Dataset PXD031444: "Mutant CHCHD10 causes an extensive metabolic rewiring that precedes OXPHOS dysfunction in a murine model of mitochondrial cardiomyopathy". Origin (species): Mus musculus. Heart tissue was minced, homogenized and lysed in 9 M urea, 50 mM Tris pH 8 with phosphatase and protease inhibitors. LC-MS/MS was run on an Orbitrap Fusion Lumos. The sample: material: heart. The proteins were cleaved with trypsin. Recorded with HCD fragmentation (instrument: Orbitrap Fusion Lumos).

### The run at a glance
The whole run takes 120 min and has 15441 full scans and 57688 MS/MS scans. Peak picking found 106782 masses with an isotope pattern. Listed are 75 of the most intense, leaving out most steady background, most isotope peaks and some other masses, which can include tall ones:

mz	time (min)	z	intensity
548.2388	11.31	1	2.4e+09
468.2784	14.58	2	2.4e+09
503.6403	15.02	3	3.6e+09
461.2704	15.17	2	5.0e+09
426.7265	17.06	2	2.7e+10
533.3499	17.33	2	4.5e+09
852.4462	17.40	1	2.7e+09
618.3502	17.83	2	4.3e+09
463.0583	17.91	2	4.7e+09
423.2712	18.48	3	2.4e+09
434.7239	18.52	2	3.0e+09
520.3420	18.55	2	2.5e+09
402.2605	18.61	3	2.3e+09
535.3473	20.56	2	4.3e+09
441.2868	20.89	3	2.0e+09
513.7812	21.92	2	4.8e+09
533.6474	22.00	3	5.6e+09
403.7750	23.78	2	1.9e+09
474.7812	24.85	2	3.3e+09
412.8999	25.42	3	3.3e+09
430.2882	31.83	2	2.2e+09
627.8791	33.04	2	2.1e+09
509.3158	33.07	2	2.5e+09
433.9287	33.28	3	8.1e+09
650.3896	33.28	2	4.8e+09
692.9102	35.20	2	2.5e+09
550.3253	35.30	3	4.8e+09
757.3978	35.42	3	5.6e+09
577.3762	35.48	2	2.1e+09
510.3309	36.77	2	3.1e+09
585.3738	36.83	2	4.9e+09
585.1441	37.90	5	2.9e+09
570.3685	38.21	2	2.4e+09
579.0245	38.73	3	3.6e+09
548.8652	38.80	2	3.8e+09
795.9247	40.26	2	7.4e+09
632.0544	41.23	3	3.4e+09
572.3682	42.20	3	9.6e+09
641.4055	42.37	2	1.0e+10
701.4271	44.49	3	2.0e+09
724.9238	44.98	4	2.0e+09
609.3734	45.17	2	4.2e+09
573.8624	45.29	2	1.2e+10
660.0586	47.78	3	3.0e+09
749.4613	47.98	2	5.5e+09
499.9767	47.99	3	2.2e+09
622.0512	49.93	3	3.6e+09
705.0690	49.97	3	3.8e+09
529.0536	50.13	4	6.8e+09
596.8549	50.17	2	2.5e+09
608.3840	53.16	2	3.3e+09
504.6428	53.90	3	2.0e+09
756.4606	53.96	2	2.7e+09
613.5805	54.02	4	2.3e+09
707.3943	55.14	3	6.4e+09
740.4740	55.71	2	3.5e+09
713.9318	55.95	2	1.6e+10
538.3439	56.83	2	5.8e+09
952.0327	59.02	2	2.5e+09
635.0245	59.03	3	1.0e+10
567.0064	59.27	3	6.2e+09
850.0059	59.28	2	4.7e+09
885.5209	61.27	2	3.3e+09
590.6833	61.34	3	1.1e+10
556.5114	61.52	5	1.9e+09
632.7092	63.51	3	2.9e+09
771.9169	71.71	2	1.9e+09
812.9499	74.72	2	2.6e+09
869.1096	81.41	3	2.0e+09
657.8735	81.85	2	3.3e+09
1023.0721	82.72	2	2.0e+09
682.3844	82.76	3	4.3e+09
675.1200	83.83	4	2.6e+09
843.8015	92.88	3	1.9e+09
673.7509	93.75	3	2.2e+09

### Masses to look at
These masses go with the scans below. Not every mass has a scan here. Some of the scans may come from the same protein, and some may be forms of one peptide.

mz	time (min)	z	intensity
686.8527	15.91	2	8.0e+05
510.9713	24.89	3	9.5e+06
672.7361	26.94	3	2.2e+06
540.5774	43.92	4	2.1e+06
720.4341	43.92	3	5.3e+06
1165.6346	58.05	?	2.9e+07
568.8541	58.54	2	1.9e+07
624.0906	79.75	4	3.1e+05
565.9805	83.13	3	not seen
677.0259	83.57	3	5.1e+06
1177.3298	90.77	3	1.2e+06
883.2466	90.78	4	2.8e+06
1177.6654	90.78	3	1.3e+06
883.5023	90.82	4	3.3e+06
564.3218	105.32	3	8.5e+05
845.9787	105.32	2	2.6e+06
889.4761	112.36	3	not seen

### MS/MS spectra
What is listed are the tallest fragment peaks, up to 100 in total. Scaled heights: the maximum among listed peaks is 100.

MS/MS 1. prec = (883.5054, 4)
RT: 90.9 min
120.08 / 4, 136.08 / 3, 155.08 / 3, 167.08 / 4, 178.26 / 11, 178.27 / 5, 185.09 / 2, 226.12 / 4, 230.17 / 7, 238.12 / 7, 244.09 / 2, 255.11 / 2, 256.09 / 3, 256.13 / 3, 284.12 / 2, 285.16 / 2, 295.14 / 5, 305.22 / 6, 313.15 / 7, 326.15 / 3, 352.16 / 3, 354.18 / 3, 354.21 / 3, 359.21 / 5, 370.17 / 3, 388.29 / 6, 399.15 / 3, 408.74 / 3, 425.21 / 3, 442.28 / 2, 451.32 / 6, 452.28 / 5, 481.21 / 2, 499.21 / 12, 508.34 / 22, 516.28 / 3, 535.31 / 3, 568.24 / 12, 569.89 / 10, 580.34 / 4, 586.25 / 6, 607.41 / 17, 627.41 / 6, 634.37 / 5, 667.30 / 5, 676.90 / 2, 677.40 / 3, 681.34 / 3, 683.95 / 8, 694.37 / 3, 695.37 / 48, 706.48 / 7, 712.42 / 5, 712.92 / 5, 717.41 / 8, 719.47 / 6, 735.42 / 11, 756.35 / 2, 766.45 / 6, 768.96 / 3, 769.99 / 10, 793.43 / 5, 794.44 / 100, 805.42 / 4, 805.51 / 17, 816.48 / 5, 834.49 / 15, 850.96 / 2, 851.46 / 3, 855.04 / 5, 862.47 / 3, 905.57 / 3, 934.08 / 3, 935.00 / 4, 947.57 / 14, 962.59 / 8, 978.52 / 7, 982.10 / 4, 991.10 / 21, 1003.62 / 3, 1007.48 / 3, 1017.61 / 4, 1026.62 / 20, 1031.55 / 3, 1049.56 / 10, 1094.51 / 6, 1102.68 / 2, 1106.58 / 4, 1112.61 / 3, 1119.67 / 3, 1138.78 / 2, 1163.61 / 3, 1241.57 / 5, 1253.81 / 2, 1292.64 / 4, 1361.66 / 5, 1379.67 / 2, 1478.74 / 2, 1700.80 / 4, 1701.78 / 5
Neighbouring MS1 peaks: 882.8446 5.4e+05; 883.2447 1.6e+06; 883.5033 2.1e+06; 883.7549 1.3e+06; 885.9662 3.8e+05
Hits:
1) (+304.21)-FQDVPSAGGESVAGGGTVATALDK(+304.21)VVGK(+304.21) picked at isotope +1 [90%]
Protein: Calpastatin (Cast, P51125)
Ions assigned: {"F immonium": 120.08, "internal-PS-H2O": 167.08, "internal-PS": 185.09, "internal-PSA-H2O": 238.12, "internal-QD": 244.09, "internal-PSA": 256.13, "internal-VAGG": 285.16, "intact tag": 305.22, "internal-PSAG": 313.15, "internal-PSAGG": 370.17, "y1": 451.32, "b1": 452.28, "internal-PSAGGE": 499.21, "y2": 508.34, "y5++": 569.89, "b2": 580.34, "y3": 607.41, "y6++": 627.41, "y7++": 683.95, "b3": 695.37, "y4": 706.48, "y8++": 719.47, "a4": 766.45, "y9++": 769.99, "b4": 794.44, "y10++": 805.51, "y11++": 855.04, "y12++": 905.57, "y13++": 934.08, "y14++": 962.59, "b6": 978.52, "y15-H2O++": 982.10, "y15++": 991.10, "y16-H2O++": 1017.61, "y16++": 1026.62, "b7-H2O": 1031.55, "b7": 1049.56, "b8": 1106.58, "y18++": 1119.67, "y5": 1138.78, "b9": 1163.61, "y6": 1253.81, "b10": 1292.64, "b11-H2O": 1361.66, "b11": 1379.67, "b12": 1478.74}

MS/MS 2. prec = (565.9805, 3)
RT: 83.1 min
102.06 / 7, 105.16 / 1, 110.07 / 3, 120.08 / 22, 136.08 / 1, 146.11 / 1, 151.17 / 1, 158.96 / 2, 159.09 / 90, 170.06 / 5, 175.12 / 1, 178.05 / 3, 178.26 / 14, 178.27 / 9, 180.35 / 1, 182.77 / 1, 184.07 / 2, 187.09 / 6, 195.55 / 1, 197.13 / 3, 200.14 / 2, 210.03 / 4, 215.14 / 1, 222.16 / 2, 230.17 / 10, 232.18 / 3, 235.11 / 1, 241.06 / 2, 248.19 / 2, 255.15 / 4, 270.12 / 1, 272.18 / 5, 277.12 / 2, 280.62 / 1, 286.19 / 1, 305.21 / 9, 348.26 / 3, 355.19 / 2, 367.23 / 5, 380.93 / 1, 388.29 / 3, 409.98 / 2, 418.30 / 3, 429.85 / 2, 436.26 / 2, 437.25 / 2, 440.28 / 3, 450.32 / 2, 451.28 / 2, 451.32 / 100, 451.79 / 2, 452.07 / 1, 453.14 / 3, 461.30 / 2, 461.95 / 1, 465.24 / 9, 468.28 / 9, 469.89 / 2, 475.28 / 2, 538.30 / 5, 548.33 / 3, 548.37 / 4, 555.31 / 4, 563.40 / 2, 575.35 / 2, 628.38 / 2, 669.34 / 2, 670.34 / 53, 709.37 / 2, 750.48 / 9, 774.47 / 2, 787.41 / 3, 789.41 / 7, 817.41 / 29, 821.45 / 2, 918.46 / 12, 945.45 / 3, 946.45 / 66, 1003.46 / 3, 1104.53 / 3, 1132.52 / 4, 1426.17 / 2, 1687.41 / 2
Hits:
1) (+304.21)-YSDFEWLK(+304.21) [99%]
Protein: Sorting nexin-12 (Snx12, O70493)
Ions assigned: {"E immonium": 102.06, "F immonium": 120.08, "Y immonium": 136.08, "W immonium": 159.09, "internal-FE": 277.12, "intact tag": 305.21, "y3-NH3++": 367.23, "a1": 440.28, "y1": 451.32, "b1": 468.28, "b2": 555.31, "b3": 670.34, "y3": 750.48, "a4": 789.41, "b4": 817.41, "a5": 918.46, "b5": 946.45, "a6": 1104.53, "b6": 1132.52}

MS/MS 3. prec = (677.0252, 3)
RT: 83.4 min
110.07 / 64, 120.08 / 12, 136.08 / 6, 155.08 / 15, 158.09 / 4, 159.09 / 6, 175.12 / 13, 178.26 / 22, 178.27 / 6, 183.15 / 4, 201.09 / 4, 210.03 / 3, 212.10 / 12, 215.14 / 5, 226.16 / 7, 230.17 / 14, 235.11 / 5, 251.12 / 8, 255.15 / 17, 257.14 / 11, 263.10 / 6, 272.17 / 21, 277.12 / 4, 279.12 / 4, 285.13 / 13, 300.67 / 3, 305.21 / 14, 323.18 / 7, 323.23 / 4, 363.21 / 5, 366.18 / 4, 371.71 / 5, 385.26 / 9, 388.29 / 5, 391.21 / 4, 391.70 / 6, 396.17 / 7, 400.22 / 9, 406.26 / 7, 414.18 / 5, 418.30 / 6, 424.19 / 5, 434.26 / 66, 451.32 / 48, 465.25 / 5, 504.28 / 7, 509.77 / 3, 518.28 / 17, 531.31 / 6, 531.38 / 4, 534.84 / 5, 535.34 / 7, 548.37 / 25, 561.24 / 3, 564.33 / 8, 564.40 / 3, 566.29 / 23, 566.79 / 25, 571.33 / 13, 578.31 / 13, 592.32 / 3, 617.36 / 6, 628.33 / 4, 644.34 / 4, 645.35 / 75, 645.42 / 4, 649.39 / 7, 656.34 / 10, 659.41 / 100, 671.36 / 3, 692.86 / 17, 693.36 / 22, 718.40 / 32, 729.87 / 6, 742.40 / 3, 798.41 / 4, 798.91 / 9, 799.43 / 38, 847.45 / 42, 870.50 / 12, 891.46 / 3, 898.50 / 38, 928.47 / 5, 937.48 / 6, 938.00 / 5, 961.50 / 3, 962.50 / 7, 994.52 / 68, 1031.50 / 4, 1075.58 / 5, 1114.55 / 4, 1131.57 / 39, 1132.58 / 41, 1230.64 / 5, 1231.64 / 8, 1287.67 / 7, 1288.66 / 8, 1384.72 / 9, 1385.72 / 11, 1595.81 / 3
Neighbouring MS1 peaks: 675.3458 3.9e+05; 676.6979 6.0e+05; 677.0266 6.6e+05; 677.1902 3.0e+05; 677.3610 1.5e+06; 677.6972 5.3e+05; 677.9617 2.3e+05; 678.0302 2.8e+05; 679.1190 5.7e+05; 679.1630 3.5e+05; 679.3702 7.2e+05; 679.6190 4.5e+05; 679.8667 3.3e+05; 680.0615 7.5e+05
Hits:
1) (+304.21)-EPNPGVHFEFWLPR [99%]
Protein: ADAMTS-like 5 (Adamtsl5, D3Z689)
Ions assigned: {"H immonium": 110.07, "F immonium": 120.08, "internal-PG": 155.08, "y1-NH3": 158.09, "W immonium": 159.09, "y1": 175.12, "internal-PN": 212.10, "y2-NH3": 255.15, "internal-HF-CO": 257.14, "y2": 272.17, "internal-FE": 277.12, "internal-HF": 285.13, "intact tag": 305.21, "internal-PNPG": 366.18, "y3": 385.26, "internal-PGVH": 391.21, "internal-HFE-H2O": 396.17, "a1": 406.26, "internal-HFE": 414.18, "internal-FEF": 424.19, "b1": 434.26, "internal-PNPGV": 465.25, "b7-NH3++": 509.77, "b7++": 518.28, "b2": 531.31, "internal-HFEF": 561.24, "y8++": 566.29, "y8++ isotope": 566.79, "y4": 571.33, "a3": 617.36, "b3-NH3": 628.33, "b3": 645.35, "b9++": 656.34, "precursor-NH3+++": 671.36, "y11++": 692.86, "y11++ isotope": 693.36, "y5": 718.40, "b10++": 729.87, "b4": 742.40, "y13++": 798.41, "b5": 799.43, "y6": 847.45, "a6": 870.50, "b6": 898.50, "y7": 994.52, "y8-NH3": 1114.55, "y8": 1131.57, "y8 isotope": 1132.58, "y9": 1230.64, "y10": 1287.67, "y10 isotope": 1288.66, "y11": 1384.72, "y11 isotope": 1385.72, "y13": 1595.81}

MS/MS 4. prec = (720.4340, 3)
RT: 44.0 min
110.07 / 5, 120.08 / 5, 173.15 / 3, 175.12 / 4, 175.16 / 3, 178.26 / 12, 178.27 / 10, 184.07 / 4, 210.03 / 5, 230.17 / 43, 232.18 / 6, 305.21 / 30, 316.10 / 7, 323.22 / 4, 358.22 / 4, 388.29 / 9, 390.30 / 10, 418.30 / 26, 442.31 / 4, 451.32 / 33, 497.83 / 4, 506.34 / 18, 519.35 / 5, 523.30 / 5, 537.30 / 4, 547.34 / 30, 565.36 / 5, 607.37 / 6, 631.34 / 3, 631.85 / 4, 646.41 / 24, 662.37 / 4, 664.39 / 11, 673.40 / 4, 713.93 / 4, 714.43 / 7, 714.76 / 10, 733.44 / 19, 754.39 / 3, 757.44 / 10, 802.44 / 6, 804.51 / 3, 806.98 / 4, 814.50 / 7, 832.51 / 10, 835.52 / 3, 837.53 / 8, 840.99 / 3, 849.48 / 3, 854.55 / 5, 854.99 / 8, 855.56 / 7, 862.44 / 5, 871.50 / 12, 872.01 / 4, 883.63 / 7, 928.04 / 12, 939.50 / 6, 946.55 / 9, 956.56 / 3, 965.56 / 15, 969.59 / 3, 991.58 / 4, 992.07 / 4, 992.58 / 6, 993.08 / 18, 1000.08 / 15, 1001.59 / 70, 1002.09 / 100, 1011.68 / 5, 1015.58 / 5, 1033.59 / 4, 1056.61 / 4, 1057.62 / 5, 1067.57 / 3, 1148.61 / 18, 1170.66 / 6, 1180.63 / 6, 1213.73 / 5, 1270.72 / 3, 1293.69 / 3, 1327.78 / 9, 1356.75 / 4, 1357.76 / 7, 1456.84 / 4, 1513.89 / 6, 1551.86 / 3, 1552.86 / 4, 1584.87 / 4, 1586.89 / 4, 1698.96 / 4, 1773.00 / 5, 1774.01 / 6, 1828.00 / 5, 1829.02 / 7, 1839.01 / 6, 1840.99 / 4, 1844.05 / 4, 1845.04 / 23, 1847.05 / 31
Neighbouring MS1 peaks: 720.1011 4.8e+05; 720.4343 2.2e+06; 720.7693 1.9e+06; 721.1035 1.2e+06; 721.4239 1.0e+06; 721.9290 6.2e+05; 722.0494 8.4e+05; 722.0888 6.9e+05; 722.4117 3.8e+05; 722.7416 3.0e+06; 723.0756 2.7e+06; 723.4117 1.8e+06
Hits:
1) (+304.21)-LEVSVNSDQK(+304.21)K(+304.21) [99%]
Protein: Integrin alpha-V (Itgav, P43406)
Ions assigned: {"intact tag": 305.21, "a1": 390.30, "b1": 418.30, "y2++": 442.31, "y1": 451.32, "y3-NH3++": 497.83, "y3++": 506.34, "a2": 519.35, "b2": 547.34, "y5++": 607.37, "b3": 646.41, "y6++": 664.39, "y7++": 713.93, "precursor-H2O+++": 714.43, "precursor-NH3+++": 714.76, "b4": 733.44, "y8++": 757.44, "a5": 804.51, "y9++": 806.98, "b5-H2O": 814.50, "b5": 832.51, "b10++": 854.99, "y10++": 871.50, "y2": 883.63, "b6": 946.55, "y3": 1011.68, "b7-H2O": 1015.58, "b7": 1033.59, "b8": 1148.61, "y5": 1213.73, "y6": 1327.78, "y8": 1513.89}

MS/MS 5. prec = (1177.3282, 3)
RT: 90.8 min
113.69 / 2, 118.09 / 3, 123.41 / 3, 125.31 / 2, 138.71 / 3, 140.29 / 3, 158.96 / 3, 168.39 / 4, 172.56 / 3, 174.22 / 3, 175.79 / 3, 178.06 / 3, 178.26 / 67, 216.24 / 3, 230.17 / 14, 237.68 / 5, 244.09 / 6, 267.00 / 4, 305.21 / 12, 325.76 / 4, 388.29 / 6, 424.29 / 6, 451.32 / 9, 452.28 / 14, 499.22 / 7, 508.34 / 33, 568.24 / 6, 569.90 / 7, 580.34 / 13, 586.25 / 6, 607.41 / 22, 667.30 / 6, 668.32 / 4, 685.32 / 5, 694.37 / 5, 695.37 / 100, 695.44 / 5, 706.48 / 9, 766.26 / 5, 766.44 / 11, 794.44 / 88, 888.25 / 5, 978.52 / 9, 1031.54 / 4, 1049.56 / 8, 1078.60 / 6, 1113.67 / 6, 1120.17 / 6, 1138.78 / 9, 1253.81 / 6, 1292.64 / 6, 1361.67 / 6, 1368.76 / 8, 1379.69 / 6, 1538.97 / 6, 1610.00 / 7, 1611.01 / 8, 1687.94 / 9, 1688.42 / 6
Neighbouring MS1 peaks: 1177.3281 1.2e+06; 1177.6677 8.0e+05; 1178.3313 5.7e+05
Hits:
1) (+304.21)-FQDVPSAGGESVAGGGTVATALDK(+304.21)VVGK(+304.21) [99%]
Protein: Calpastatin (Cast, P51125)
Ions assigned: {"internal-QD": 244.09, "intact tag": 305.21, "a1": 424.29, "y1": 451.32, "b1": 452.28, "internal-PSAGGE": 499.22, "y2": 508.34, "y5++": 569.90, "b2": 580.34, "y3": 607.41, "b3": 695.37, "y4": 706.48, "a4": 766.44, "b4": 794.44, "b6": 978.52, "b7-H2O": 1031.54, "b7": 1049.56, "y5": 1138.78, "y6": 1253.81, "b10": 1292.64, "b11-H2O": 1361.67, "b11": 1379.69, "y9": 1538.97, "y10": 1610.00, "y10 isotope": 1611.01}

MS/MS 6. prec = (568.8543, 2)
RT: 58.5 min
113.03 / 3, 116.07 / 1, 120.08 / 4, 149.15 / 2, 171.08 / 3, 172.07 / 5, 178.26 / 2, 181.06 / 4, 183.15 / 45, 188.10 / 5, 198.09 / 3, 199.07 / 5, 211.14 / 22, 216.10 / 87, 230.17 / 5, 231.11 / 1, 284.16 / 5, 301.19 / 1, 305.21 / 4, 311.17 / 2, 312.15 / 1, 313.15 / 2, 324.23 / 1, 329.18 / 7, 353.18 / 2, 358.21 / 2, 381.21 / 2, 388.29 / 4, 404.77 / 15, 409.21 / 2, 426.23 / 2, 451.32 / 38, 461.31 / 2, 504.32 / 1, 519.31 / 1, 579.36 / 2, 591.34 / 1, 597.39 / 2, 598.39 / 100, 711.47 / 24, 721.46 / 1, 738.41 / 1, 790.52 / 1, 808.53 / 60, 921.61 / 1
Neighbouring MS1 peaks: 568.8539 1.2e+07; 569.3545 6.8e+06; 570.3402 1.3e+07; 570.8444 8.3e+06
Hits:
1) TNLPIFK(+304.21) [98%]
Protein: Sorting nexin-12 (Snx12, O70493) (or a close relative)
Ions assigned: {"F immonium": 120.08, "internal-LP-CO": 183.15, "a2": 188.10, "b2-H2O": 198.09, "b2-NH3": 199.07, "internal-LP": 211.14, "b2": 216.10, "a3": 301.19, "intact tag": 305.21, "b3-H2O": 311.17, "b3-NH3": 312.15, "internal-LPI": 324.23, "b3": 329.18, "internal-PIF": 358.21, "y4++": 404.77, "b4-NH3": 409.21, "b4": 426.23, "y1": 451.32, "y5++": 461.31, "y2": 598.39, "y3": 711.47, "y4-H2O": 790.52, "y4": 808.53, "y5": 921.61}

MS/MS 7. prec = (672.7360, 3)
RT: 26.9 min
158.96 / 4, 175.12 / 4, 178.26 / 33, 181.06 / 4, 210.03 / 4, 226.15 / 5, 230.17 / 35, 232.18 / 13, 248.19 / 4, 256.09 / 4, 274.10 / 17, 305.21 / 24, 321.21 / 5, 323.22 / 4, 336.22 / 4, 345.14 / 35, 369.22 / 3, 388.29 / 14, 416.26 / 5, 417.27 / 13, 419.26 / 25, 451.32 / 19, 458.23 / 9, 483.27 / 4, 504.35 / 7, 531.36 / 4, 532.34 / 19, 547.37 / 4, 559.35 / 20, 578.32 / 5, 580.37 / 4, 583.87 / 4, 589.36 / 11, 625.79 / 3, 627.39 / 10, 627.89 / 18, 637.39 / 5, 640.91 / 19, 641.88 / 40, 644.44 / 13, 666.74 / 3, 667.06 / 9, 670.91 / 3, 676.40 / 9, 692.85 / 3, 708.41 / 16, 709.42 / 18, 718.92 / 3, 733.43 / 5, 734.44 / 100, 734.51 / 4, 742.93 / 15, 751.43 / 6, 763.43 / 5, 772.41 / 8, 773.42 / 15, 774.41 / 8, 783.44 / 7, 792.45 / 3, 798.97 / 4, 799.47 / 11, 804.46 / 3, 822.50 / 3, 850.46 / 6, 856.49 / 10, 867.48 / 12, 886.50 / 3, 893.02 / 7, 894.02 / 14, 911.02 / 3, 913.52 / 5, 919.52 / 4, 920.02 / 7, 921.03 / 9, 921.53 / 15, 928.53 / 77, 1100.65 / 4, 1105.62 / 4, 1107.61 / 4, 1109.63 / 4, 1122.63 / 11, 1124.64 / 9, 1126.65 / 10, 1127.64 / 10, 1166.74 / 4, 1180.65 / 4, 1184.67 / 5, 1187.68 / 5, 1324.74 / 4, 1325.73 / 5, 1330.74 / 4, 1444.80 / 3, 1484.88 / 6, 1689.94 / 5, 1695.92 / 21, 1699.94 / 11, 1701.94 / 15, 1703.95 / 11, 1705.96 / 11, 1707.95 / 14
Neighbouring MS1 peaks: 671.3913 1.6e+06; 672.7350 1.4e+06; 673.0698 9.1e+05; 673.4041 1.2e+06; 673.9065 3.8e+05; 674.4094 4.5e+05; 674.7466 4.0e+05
Hits:
1) (+304.21)-NIGSSSK(+304.21)PGEK(+304.21) [99%]
Protein: Calpastatin (Cast, P51125)
Ions assigned: {"intact tag": 305.21, "b1": 419.26, "y1": 451.32, "a2": 504.35, "b2": 532.34, "y2": 580.37, "y5++": 583.87, "b3": 589.36, "y6++": 627.39, "y3": 637.39, "b7++": 641.88, "precursor-H2O+++": 666.74, "precursor-NH3+++": 667.06, "y7++": 670.91, "b4": 676.40, "b9++": 718.92, "y4": 734.44, "y9++": 742.93, "b5": 763.43, "b10++": 783.44, "y10++": 799.47, "b6": 850.46, "y5": 1166.74}

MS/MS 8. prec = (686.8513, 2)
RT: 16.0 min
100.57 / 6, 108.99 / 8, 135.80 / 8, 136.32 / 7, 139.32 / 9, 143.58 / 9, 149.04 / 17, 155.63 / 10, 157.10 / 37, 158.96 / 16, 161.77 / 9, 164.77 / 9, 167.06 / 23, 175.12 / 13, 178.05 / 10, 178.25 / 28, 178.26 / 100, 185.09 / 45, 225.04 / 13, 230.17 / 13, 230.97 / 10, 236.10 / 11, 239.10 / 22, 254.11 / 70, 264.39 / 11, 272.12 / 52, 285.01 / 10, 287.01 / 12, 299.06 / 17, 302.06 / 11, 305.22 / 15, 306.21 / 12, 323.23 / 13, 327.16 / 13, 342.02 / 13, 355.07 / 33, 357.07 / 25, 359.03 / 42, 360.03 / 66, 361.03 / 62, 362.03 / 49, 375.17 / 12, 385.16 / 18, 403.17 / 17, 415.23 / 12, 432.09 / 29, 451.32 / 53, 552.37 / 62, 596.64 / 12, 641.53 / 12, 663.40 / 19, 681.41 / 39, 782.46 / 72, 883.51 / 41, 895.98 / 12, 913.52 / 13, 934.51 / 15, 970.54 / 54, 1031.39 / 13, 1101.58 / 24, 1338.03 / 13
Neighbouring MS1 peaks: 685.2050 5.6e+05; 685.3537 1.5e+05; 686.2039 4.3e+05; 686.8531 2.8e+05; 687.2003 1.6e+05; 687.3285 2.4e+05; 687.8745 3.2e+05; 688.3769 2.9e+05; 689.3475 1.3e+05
Hits:
1) SPSMSTTETK(+304.21) [99%]
Protein: Calpastatin (Cast, P51125)
Ions assigned: {"a2": 157.10, "b2": 185.09, "b3-H2O": 254.11, "b3": 272.12, "intact tag": 305.22, "a4": 375.17, "b4-H2O": 385.16, "b4": 403.17, "y1": 451.32, "y2": 552.37, "y3-H2O": 663.40, "y3": 681.41, "y4": 782.46, "y5": 883.51, "y6": 970.54, "y7": 1101.58}

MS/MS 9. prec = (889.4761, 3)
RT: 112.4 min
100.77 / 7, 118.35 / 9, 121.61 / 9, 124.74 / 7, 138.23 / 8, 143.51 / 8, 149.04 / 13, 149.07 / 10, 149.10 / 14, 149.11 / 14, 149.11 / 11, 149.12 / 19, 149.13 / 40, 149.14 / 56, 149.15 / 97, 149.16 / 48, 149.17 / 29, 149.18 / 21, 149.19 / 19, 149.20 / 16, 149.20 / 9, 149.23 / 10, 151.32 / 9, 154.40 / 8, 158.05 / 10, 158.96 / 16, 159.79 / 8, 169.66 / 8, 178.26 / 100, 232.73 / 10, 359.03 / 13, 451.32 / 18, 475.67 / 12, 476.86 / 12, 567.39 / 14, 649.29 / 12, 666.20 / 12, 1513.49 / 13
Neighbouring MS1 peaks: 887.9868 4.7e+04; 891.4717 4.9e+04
Hits: unknown

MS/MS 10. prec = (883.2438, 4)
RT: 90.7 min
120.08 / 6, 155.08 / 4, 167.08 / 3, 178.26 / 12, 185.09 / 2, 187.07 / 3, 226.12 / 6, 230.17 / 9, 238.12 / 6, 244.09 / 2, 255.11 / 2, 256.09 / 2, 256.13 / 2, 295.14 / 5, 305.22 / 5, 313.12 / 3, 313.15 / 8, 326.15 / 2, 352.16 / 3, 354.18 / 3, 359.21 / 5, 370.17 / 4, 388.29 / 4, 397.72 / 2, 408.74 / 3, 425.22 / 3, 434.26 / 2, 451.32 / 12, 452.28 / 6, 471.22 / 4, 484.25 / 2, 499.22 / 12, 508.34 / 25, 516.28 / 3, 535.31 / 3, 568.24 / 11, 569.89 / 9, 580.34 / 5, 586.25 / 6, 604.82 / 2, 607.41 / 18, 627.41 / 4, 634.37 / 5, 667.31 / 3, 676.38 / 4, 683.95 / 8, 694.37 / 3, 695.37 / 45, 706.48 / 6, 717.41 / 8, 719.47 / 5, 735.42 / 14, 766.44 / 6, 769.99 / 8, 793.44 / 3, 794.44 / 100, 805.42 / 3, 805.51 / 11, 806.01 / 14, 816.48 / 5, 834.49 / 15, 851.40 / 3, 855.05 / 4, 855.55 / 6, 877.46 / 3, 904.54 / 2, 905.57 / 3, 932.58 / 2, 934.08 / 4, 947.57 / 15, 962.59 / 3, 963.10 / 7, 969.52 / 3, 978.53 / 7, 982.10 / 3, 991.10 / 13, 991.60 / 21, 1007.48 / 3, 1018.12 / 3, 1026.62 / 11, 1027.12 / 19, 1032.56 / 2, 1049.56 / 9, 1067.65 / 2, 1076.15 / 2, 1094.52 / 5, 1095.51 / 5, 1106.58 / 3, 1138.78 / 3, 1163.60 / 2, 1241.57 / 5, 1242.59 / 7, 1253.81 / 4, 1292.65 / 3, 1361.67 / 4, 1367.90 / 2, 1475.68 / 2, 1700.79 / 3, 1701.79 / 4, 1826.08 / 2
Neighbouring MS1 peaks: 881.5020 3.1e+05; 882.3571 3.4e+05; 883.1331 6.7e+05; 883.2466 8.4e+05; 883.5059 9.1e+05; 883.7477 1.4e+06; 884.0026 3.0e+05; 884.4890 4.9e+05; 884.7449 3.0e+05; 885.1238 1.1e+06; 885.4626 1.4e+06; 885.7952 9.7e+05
Same neutral mass as scan 5, in a different charge state and at about the same time. Shared peaks include scan 5's b10, y1, y2, y3, y4, y5, y5++ and y6.
Hits:
1) (+304.21)-FQDVPSAGGESVAGGGTVATALDK(+304.21)VVGK(+304.21) [90%]
Protein: Calpastatin (Cast, P51125)
Ions assigned: {"F immonium": 120.08, "internal-PS-H2O": 167.08, "internal-PS": 185.09, "internal-GE": 187.07, "internal-PSA-H2O": 238.12, "internal-QD": 244.09, "internal-PSA": 256.13, "intact tag": 305.22, "internal-PSAG": 313.15, "internal-PSAGG": 370.17, "y1": 451.32, "b1": 452.28, "internal-PSAGGE": 499.22, "y2": 508.34, "y5++": 569.89, "b2": 580.34, "y3": 607.41, "y6++": 627.41, "y7++": 683.95, "b3": 695.37, "y4": 706.48, "y8++": 719.47, "a4": 766.44, "y9++": 769.99, "b4": 794.44, "y10++": 805.51, "y10++ isotope": 806.01, "y11++": 855.05, "y11++ isotope": 855.55, "y12++": 905.57, "y13++": 934.08, "y14++": 962.59, "y14++ isotope": 963.10, "b6": 978.53, "y15-H2O++": 982.10, "y15++": 991.10, "y15++ isotope": 991.60, "y16-NH3++": 1018.12, "y16++": 1026.62, "y16++ isotope": 1027.12, "b7": 1049.56, "y17-NH3++": 1067.65, "y17++": 1076.15, "b8": 1106.58, "y5": 1138.78, "b9": 1163.60, "y6": 1253.81, "b10": 1292.65, "b11-H2O": 1361.67}

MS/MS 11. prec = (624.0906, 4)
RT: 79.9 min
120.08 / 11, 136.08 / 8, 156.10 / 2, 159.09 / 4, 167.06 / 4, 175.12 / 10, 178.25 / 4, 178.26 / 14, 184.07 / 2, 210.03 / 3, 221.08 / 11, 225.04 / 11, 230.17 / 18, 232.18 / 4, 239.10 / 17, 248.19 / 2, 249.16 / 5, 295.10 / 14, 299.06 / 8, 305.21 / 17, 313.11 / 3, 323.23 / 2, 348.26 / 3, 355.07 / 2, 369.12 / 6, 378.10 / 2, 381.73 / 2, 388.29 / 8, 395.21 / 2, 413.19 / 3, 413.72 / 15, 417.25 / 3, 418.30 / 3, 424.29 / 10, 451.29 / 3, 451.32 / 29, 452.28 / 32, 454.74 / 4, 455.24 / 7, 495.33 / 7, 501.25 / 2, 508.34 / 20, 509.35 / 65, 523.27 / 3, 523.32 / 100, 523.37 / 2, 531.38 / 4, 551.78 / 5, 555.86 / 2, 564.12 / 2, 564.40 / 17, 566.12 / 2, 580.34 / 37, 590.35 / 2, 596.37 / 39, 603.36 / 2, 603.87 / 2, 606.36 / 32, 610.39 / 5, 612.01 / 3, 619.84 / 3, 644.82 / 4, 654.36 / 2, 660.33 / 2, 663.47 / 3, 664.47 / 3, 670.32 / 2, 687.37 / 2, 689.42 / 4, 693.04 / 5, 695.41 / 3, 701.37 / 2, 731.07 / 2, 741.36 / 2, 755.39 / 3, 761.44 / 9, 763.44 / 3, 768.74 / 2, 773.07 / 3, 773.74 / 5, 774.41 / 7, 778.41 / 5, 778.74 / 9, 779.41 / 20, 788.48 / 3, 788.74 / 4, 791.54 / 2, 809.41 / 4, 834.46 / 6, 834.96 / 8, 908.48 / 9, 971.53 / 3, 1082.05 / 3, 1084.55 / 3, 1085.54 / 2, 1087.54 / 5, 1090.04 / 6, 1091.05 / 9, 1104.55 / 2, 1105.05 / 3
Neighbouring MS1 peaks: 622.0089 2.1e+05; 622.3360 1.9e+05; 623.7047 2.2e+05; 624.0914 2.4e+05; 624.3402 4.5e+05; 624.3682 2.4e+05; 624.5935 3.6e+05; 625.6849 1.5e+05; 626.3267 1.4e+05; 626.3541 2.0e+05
Hits:
1) (+304.21)-RYSDFEWLK(+304.21)NELER [35%]
Protein: Sorting nexin-12 (Snx12, O70493), if the peptide is right
Ions assigned: {"F immonium": 120.08, "Y immonium": 136.08, "W immonium": 159.09, "y1": 175.12, "intact tag": 305.21, "b4++": 413.72, "y3": 417.25, "b6++": 551.78, "y7++": 603.36, "y7++ isotope": 603.87, "b9+++": 612.01, "precursor-NH3++++": 619.84, "b7++": 644.82, "y5": 660.33, "b11+++": 693.04, "b8++": 701.37, "b13+++": 773.74, "b4-NH3": 809.41, "y10++": 834.46, "y10++ isotope": 834.96, "b6-H2O": 1084.55, "b6-NH3": 1085.54}

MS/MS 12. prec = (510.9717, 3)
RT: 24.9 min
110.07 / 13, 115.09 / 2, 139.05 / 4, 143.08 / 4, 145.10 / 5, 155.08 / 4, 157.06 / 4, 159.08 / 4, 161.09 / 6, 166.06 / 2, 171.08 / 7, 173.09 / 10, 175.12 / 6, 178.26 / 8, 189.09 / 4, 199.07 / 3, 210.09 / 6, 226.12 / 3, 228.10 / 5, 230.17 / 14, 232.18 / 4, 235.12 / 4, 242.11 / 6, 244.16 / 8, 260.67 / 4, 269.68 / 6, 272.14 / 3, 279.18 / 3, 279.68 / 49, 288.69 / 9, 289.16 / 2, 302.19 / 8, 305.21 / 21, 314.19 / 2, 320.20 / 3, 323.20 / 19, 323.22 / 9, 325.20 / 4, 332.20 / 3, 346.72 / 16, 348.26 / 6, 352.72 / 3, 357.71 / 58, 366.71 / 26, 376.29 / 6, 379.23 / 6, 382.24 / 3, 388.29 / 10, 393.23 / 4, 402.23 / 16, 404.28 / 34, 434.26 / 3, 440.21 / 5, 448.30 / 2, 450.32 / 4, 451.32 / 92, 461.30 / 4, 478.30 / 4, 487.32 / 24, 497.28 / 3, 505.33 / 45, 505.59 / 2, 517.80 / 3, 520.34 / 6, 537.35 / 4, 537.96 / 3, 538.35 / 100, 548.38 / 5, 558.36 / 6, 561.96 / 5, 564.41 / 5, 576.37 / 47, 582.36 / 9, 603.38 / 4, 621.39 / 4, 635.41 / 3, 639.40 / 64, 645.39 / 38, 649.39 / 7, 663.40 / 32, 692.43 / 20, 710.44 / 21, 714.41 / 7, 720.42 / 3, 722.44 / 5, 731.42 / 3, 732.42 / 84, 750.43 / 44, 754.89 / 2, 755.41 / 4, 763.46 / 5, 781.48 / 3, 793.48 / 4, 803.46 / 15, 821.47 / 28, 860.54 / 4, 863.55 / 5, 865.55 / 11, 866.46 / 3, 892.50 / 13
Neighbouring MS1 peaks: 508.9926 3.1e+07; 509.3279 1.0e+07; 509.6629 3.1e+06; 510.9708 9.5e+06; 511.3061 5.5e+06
Hits:
1) (+304.21)-VTASSAATSK(+304.21) [99%]
Protein: Calpastatin (Cast, P51125)
Ions assigned: {"internal-AA-CO": 115.09, "internal-AA": 143.08, "internal-TA-CO": 145.10, "internal-TA-H2O": 155.08, "internal-AS": 159.08, "internal-TS-CO": 161.09, "internal-TS-H2O": 171.08, "internal-TA": 173.09, "internal-TS": 189.09, "y2-H2O++": 260.67, "y2++": 269.68, "intact tag": 305.21, "y3++": 320.20, "y4-H2O++": 346.72, "a1": 376.29, "y5-H2O++": 382.24, "b1": 404.28, "y1": 451.32, "b2-H2O": 487.32, "b2": 505.33, "y2-H2O": 520.34, "y2": 538.35, "a3": 548.38, "b3-H2O": 558.36, "b3": 576.37, "y3-H2O": 621.39, "a4": 635.41, "y3": 639.40, "b4-H2O": 645.39, "b4": 663.40, "y4-H2O": 692.43, "y4": 710.44, "a5": 722.44, "b5-H2O": 732.42, "b5": 750.43, "y5-H2O": 763.46, "y5": 781.48, "a6": 793.48, "b6-H2O": 803.46, "b6": 821.47, "b7": 892.50}

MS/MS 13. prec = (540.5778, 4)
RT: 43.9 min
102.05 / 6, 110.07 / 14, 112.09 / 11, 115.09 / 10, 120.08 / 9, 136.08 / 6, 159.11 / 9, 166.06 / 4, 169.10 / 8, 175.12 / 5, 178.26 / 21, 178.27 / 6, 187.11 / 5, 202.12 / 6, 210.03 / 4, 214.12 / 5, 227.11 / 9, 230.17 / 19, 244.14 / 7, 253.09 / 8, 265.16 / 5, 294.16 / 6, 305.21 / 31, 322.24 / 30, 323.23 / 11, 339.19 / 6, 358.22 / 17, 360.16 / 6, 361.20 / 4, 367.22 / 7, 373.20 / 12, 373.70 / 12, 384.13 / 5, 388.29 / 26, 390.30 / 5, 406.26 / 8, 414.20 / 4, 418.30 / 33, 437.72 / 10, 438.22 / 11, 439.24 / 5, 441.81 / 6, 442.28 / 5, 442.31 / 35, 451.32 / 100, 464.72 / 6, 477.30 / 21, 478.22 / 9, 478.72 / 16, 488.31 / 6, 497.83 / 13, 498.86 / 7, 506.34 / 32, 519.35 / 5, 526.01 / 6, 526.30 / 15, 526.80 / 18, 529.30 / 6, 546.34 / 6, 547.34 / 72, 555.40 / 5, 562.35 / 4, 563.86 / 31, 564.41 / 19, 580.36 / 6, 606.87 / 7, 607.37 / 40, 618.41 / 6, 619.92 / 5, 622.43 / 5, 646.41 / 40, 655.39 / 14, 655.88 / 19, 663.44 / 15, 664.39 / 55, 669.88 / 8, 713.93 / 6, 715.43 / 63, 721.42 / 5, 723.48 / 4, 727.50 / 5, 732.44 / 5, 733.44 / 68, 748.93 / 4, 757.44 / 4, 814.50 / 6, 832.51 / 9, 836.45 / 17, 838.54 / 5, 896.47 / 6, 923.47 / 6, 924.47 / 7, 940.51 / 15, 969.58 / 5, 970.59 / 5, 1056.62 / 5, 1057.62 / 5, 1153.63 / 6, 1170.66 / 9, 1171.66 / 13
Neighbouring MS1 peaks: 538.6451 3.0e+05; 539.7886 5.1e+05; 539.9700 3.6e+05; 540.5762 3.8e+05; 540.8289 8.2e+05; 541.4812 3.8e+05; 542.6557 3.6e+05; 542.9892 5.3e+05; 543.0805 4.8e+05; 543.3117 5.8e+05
The same neutral mass as scan 4, in a different charge state and at about the same time. Recurring here: scan 4's b5, y1, y2++, y3++, y5++, y6++, y7++ and y8++.
Hits:
1) (+304.21)-LEVSVNSDQK(+304.21)K(+304.21) [99%]
Protein: Integrin alpha-V (Itgav, P43406)
Ions assigned: {"E immonium": 102.05, "internal-VS-CO": 159.11, "internal-VS-H2O": 169.10, "internal-VS": 187.11, "internal-VN": 214.12, "intact tag": 305.21, "a1": 390.30, "b1": 418.30, "y2++": 442.31, "y1": 451.32, "y3-NH3++": 497.83, "y3++": 506.34, "a2": 519.35, "b2": 547.34, "y4++": 563.86, "y5++": 607.37, "a3": 618.41, "b3": 646.41, "y6-H2O++": 655.39, "y6-NH3++": 655.88, "y6++": 664.39, "y7++": 713.93, "b4-H2O": 715.43, "b4": 733.44, "y8-NH3++": 748.93, "y8++": 757.44, "b5-H2O": 814.50, "b5": 832.51}

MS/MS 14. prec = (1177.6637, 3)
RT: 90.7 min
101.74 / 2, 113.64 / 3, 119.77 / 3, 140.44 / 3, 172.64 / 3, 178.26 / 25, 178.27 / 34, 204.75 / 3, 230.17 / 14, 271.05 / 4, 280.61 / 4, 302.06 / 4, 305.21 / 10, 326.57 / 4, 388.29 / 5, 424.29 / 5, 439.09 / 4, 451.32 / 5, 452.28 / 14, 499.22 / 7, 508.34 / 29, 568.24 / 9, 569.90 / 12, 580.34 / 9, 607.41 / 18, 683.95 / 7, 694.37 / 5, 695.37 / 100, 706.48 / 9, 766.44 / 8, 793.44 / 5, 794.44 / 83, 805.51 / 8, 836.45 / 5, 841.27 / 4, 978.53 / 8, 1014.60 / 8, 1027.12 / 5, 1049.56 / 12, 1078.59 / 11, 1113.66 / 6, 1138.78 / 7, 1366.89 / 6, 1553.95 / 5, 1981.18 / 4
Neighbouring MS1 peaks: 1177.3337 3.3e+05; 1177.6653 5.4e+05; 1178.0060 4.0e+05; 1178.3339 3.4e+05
Hits:
1) (+304.21)-FQDVPSAGGESVAGGGTVATALDK(+304.21)VVGK(+304.21) picked at isotope +1 [99%]
Protein: Calpastatin (Cast, P51125)
Ions assigned: {"intact tag": 305.21, "a1": 424.29, "y1": 451.32, "b1": 452.28, "internal-PSAGGE": 499.22, "y2": 508.34, "y5++": 569.90, "b2": 580.34, "y3": 607.41, "y7++": 683.95, "b3": 695.37, "y4": 706.48, "a4": 766.44, "b4": 794.44, "y10++": 805.51, "b6": 978.53, "b7": 1049.56, "y5": 1138.78, "y7": 1366.89}

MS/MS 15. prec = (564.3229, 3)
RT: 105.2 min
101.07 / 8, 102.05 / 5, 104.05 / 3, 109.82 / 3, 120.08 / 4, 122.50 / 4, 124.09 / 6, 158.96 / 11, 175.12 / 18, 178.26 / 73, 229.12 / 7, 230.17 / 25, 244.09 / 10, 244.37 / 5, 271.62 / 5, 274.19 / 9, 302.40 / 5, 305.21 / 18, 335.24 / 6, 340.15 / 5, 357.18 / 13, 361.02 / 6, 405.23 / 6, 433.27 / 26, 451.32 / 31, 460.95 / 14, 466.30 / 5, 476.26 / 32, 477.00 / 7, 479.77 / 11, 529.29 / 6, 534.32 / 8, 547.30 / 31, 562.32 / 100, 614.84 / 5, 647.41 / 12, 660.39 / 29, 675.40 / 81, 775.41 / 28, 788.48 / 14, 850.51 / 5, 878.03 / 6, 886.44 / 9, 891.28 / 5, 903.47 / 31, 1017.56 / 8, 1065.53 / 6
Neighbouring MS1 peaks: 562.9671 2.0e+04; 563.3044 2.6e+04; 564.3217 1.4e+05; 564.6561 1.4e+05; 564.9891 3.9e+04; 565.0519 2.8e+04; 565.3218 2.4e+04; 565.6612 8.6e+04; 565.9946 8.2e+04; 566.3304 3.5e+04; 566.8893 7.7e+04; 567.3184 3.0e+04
Hits:
1) (+304.21)-QEIIQDLAAMVR [99%]
Protein: Protein argonaute-2 (Ago2, Q8CJG0)
Ions assigned: {"Q immonium": 101.07, "E immonium": 102.05, "M immonium": 104.05, "y1": 175.12, "internal-DL": 229.12, "internal-QD": 244.09, "y2": 274.19, "intact tag": 305.21, "internal-IQD": 357.18, "y3": 405.23, "b1": 433.27, "y4": 476.26, "a2": 534.32, "y5": 547.30, "b2": 562.32, "a3": 647.41, "y6": 660.39, "b3": 675.40, "y7": 775.41, "b4": 788.48, "y8-NH3": 886.44, "y8": 903.47}

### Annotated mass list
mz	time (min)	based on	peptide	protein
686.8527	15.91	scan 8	SPSMSTTETK(+304.21)	Cast
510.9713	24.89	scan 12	(+304.21)-VTASSAATSK(+304.21)	Cast
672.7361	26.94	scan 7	(+304.21)-NIGSSSK(+304.21)PGEK(+304.21)	Cast
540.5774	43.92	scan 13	(+304.21)-LEVSVNSDQK(+304.21)K(+304.21)	Itgav
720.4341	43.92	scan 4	(+304.21)-LEVSVNSDQK(+304.21)K(+304.21)	Itgav
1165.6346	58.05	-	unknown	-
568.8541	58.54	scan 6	TNLPIFK(+304.21)	Snx12 (or a close relative)
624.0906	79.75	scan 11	(+304.21)-RYSDFEWLK(+304.21)NELER (only a guess)	Snx12, if the peptide is right
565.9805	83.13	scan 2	(+304.21)-YSDFEWLK(+304.21)	Snx12
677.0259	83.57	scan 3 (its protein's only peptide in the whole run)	(+304.21)-EPNPGVHFEFWLPR	Adamtsl5 (rests on one peptide)
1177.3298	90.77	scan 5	(+304.21)-FQDVPSAGGESVAGGGTVATALDK(+304.21)VVGK(+304.21)	Cast
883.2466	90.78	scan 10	(+304.21)-FQDVPSAGGESVAGGGTVATALDK(+304.21)VVGK(+304.21)	Cast
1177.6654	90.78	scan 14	(+304.21)-FQDVPSAGGESVAGGGTVATALDK(+304.21)VVGK(+304.21) picked at isotope +1	Cast
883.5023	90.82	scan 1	(+304.21)-FQDVPSAGGESVAGGGTVATALDK(+304.21)VVGK(+304.21) picked at isotope +1	Cast
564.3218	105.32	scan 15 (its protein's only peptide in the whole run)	(+304.21)-QEIIQDLAAMVR	Ago2 (rests on one peptide)
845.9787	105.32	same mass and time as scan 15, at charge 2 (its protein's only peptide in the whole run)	(+304.21)-QEIIQDLAAMVR	Ago2 (rests on one peptide)
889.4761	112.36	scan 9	unknown	-

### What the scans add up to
- Scans 1, 5, 7, 8, 10, 12 and 14: 4 peptides of Calpastatin (Cast, P51125). These scans cover residues 31-41, 71-90 and 181-208 of its 788 residues.
- Scans 2 and 6: 2 peptides of Sorting nexin-12 (Snx12, O70493). These scans cover residues 56-62 and 72-79 of its 165 residues. 1 of the peptides could also come from a close relative. Scan 11 may belong here too.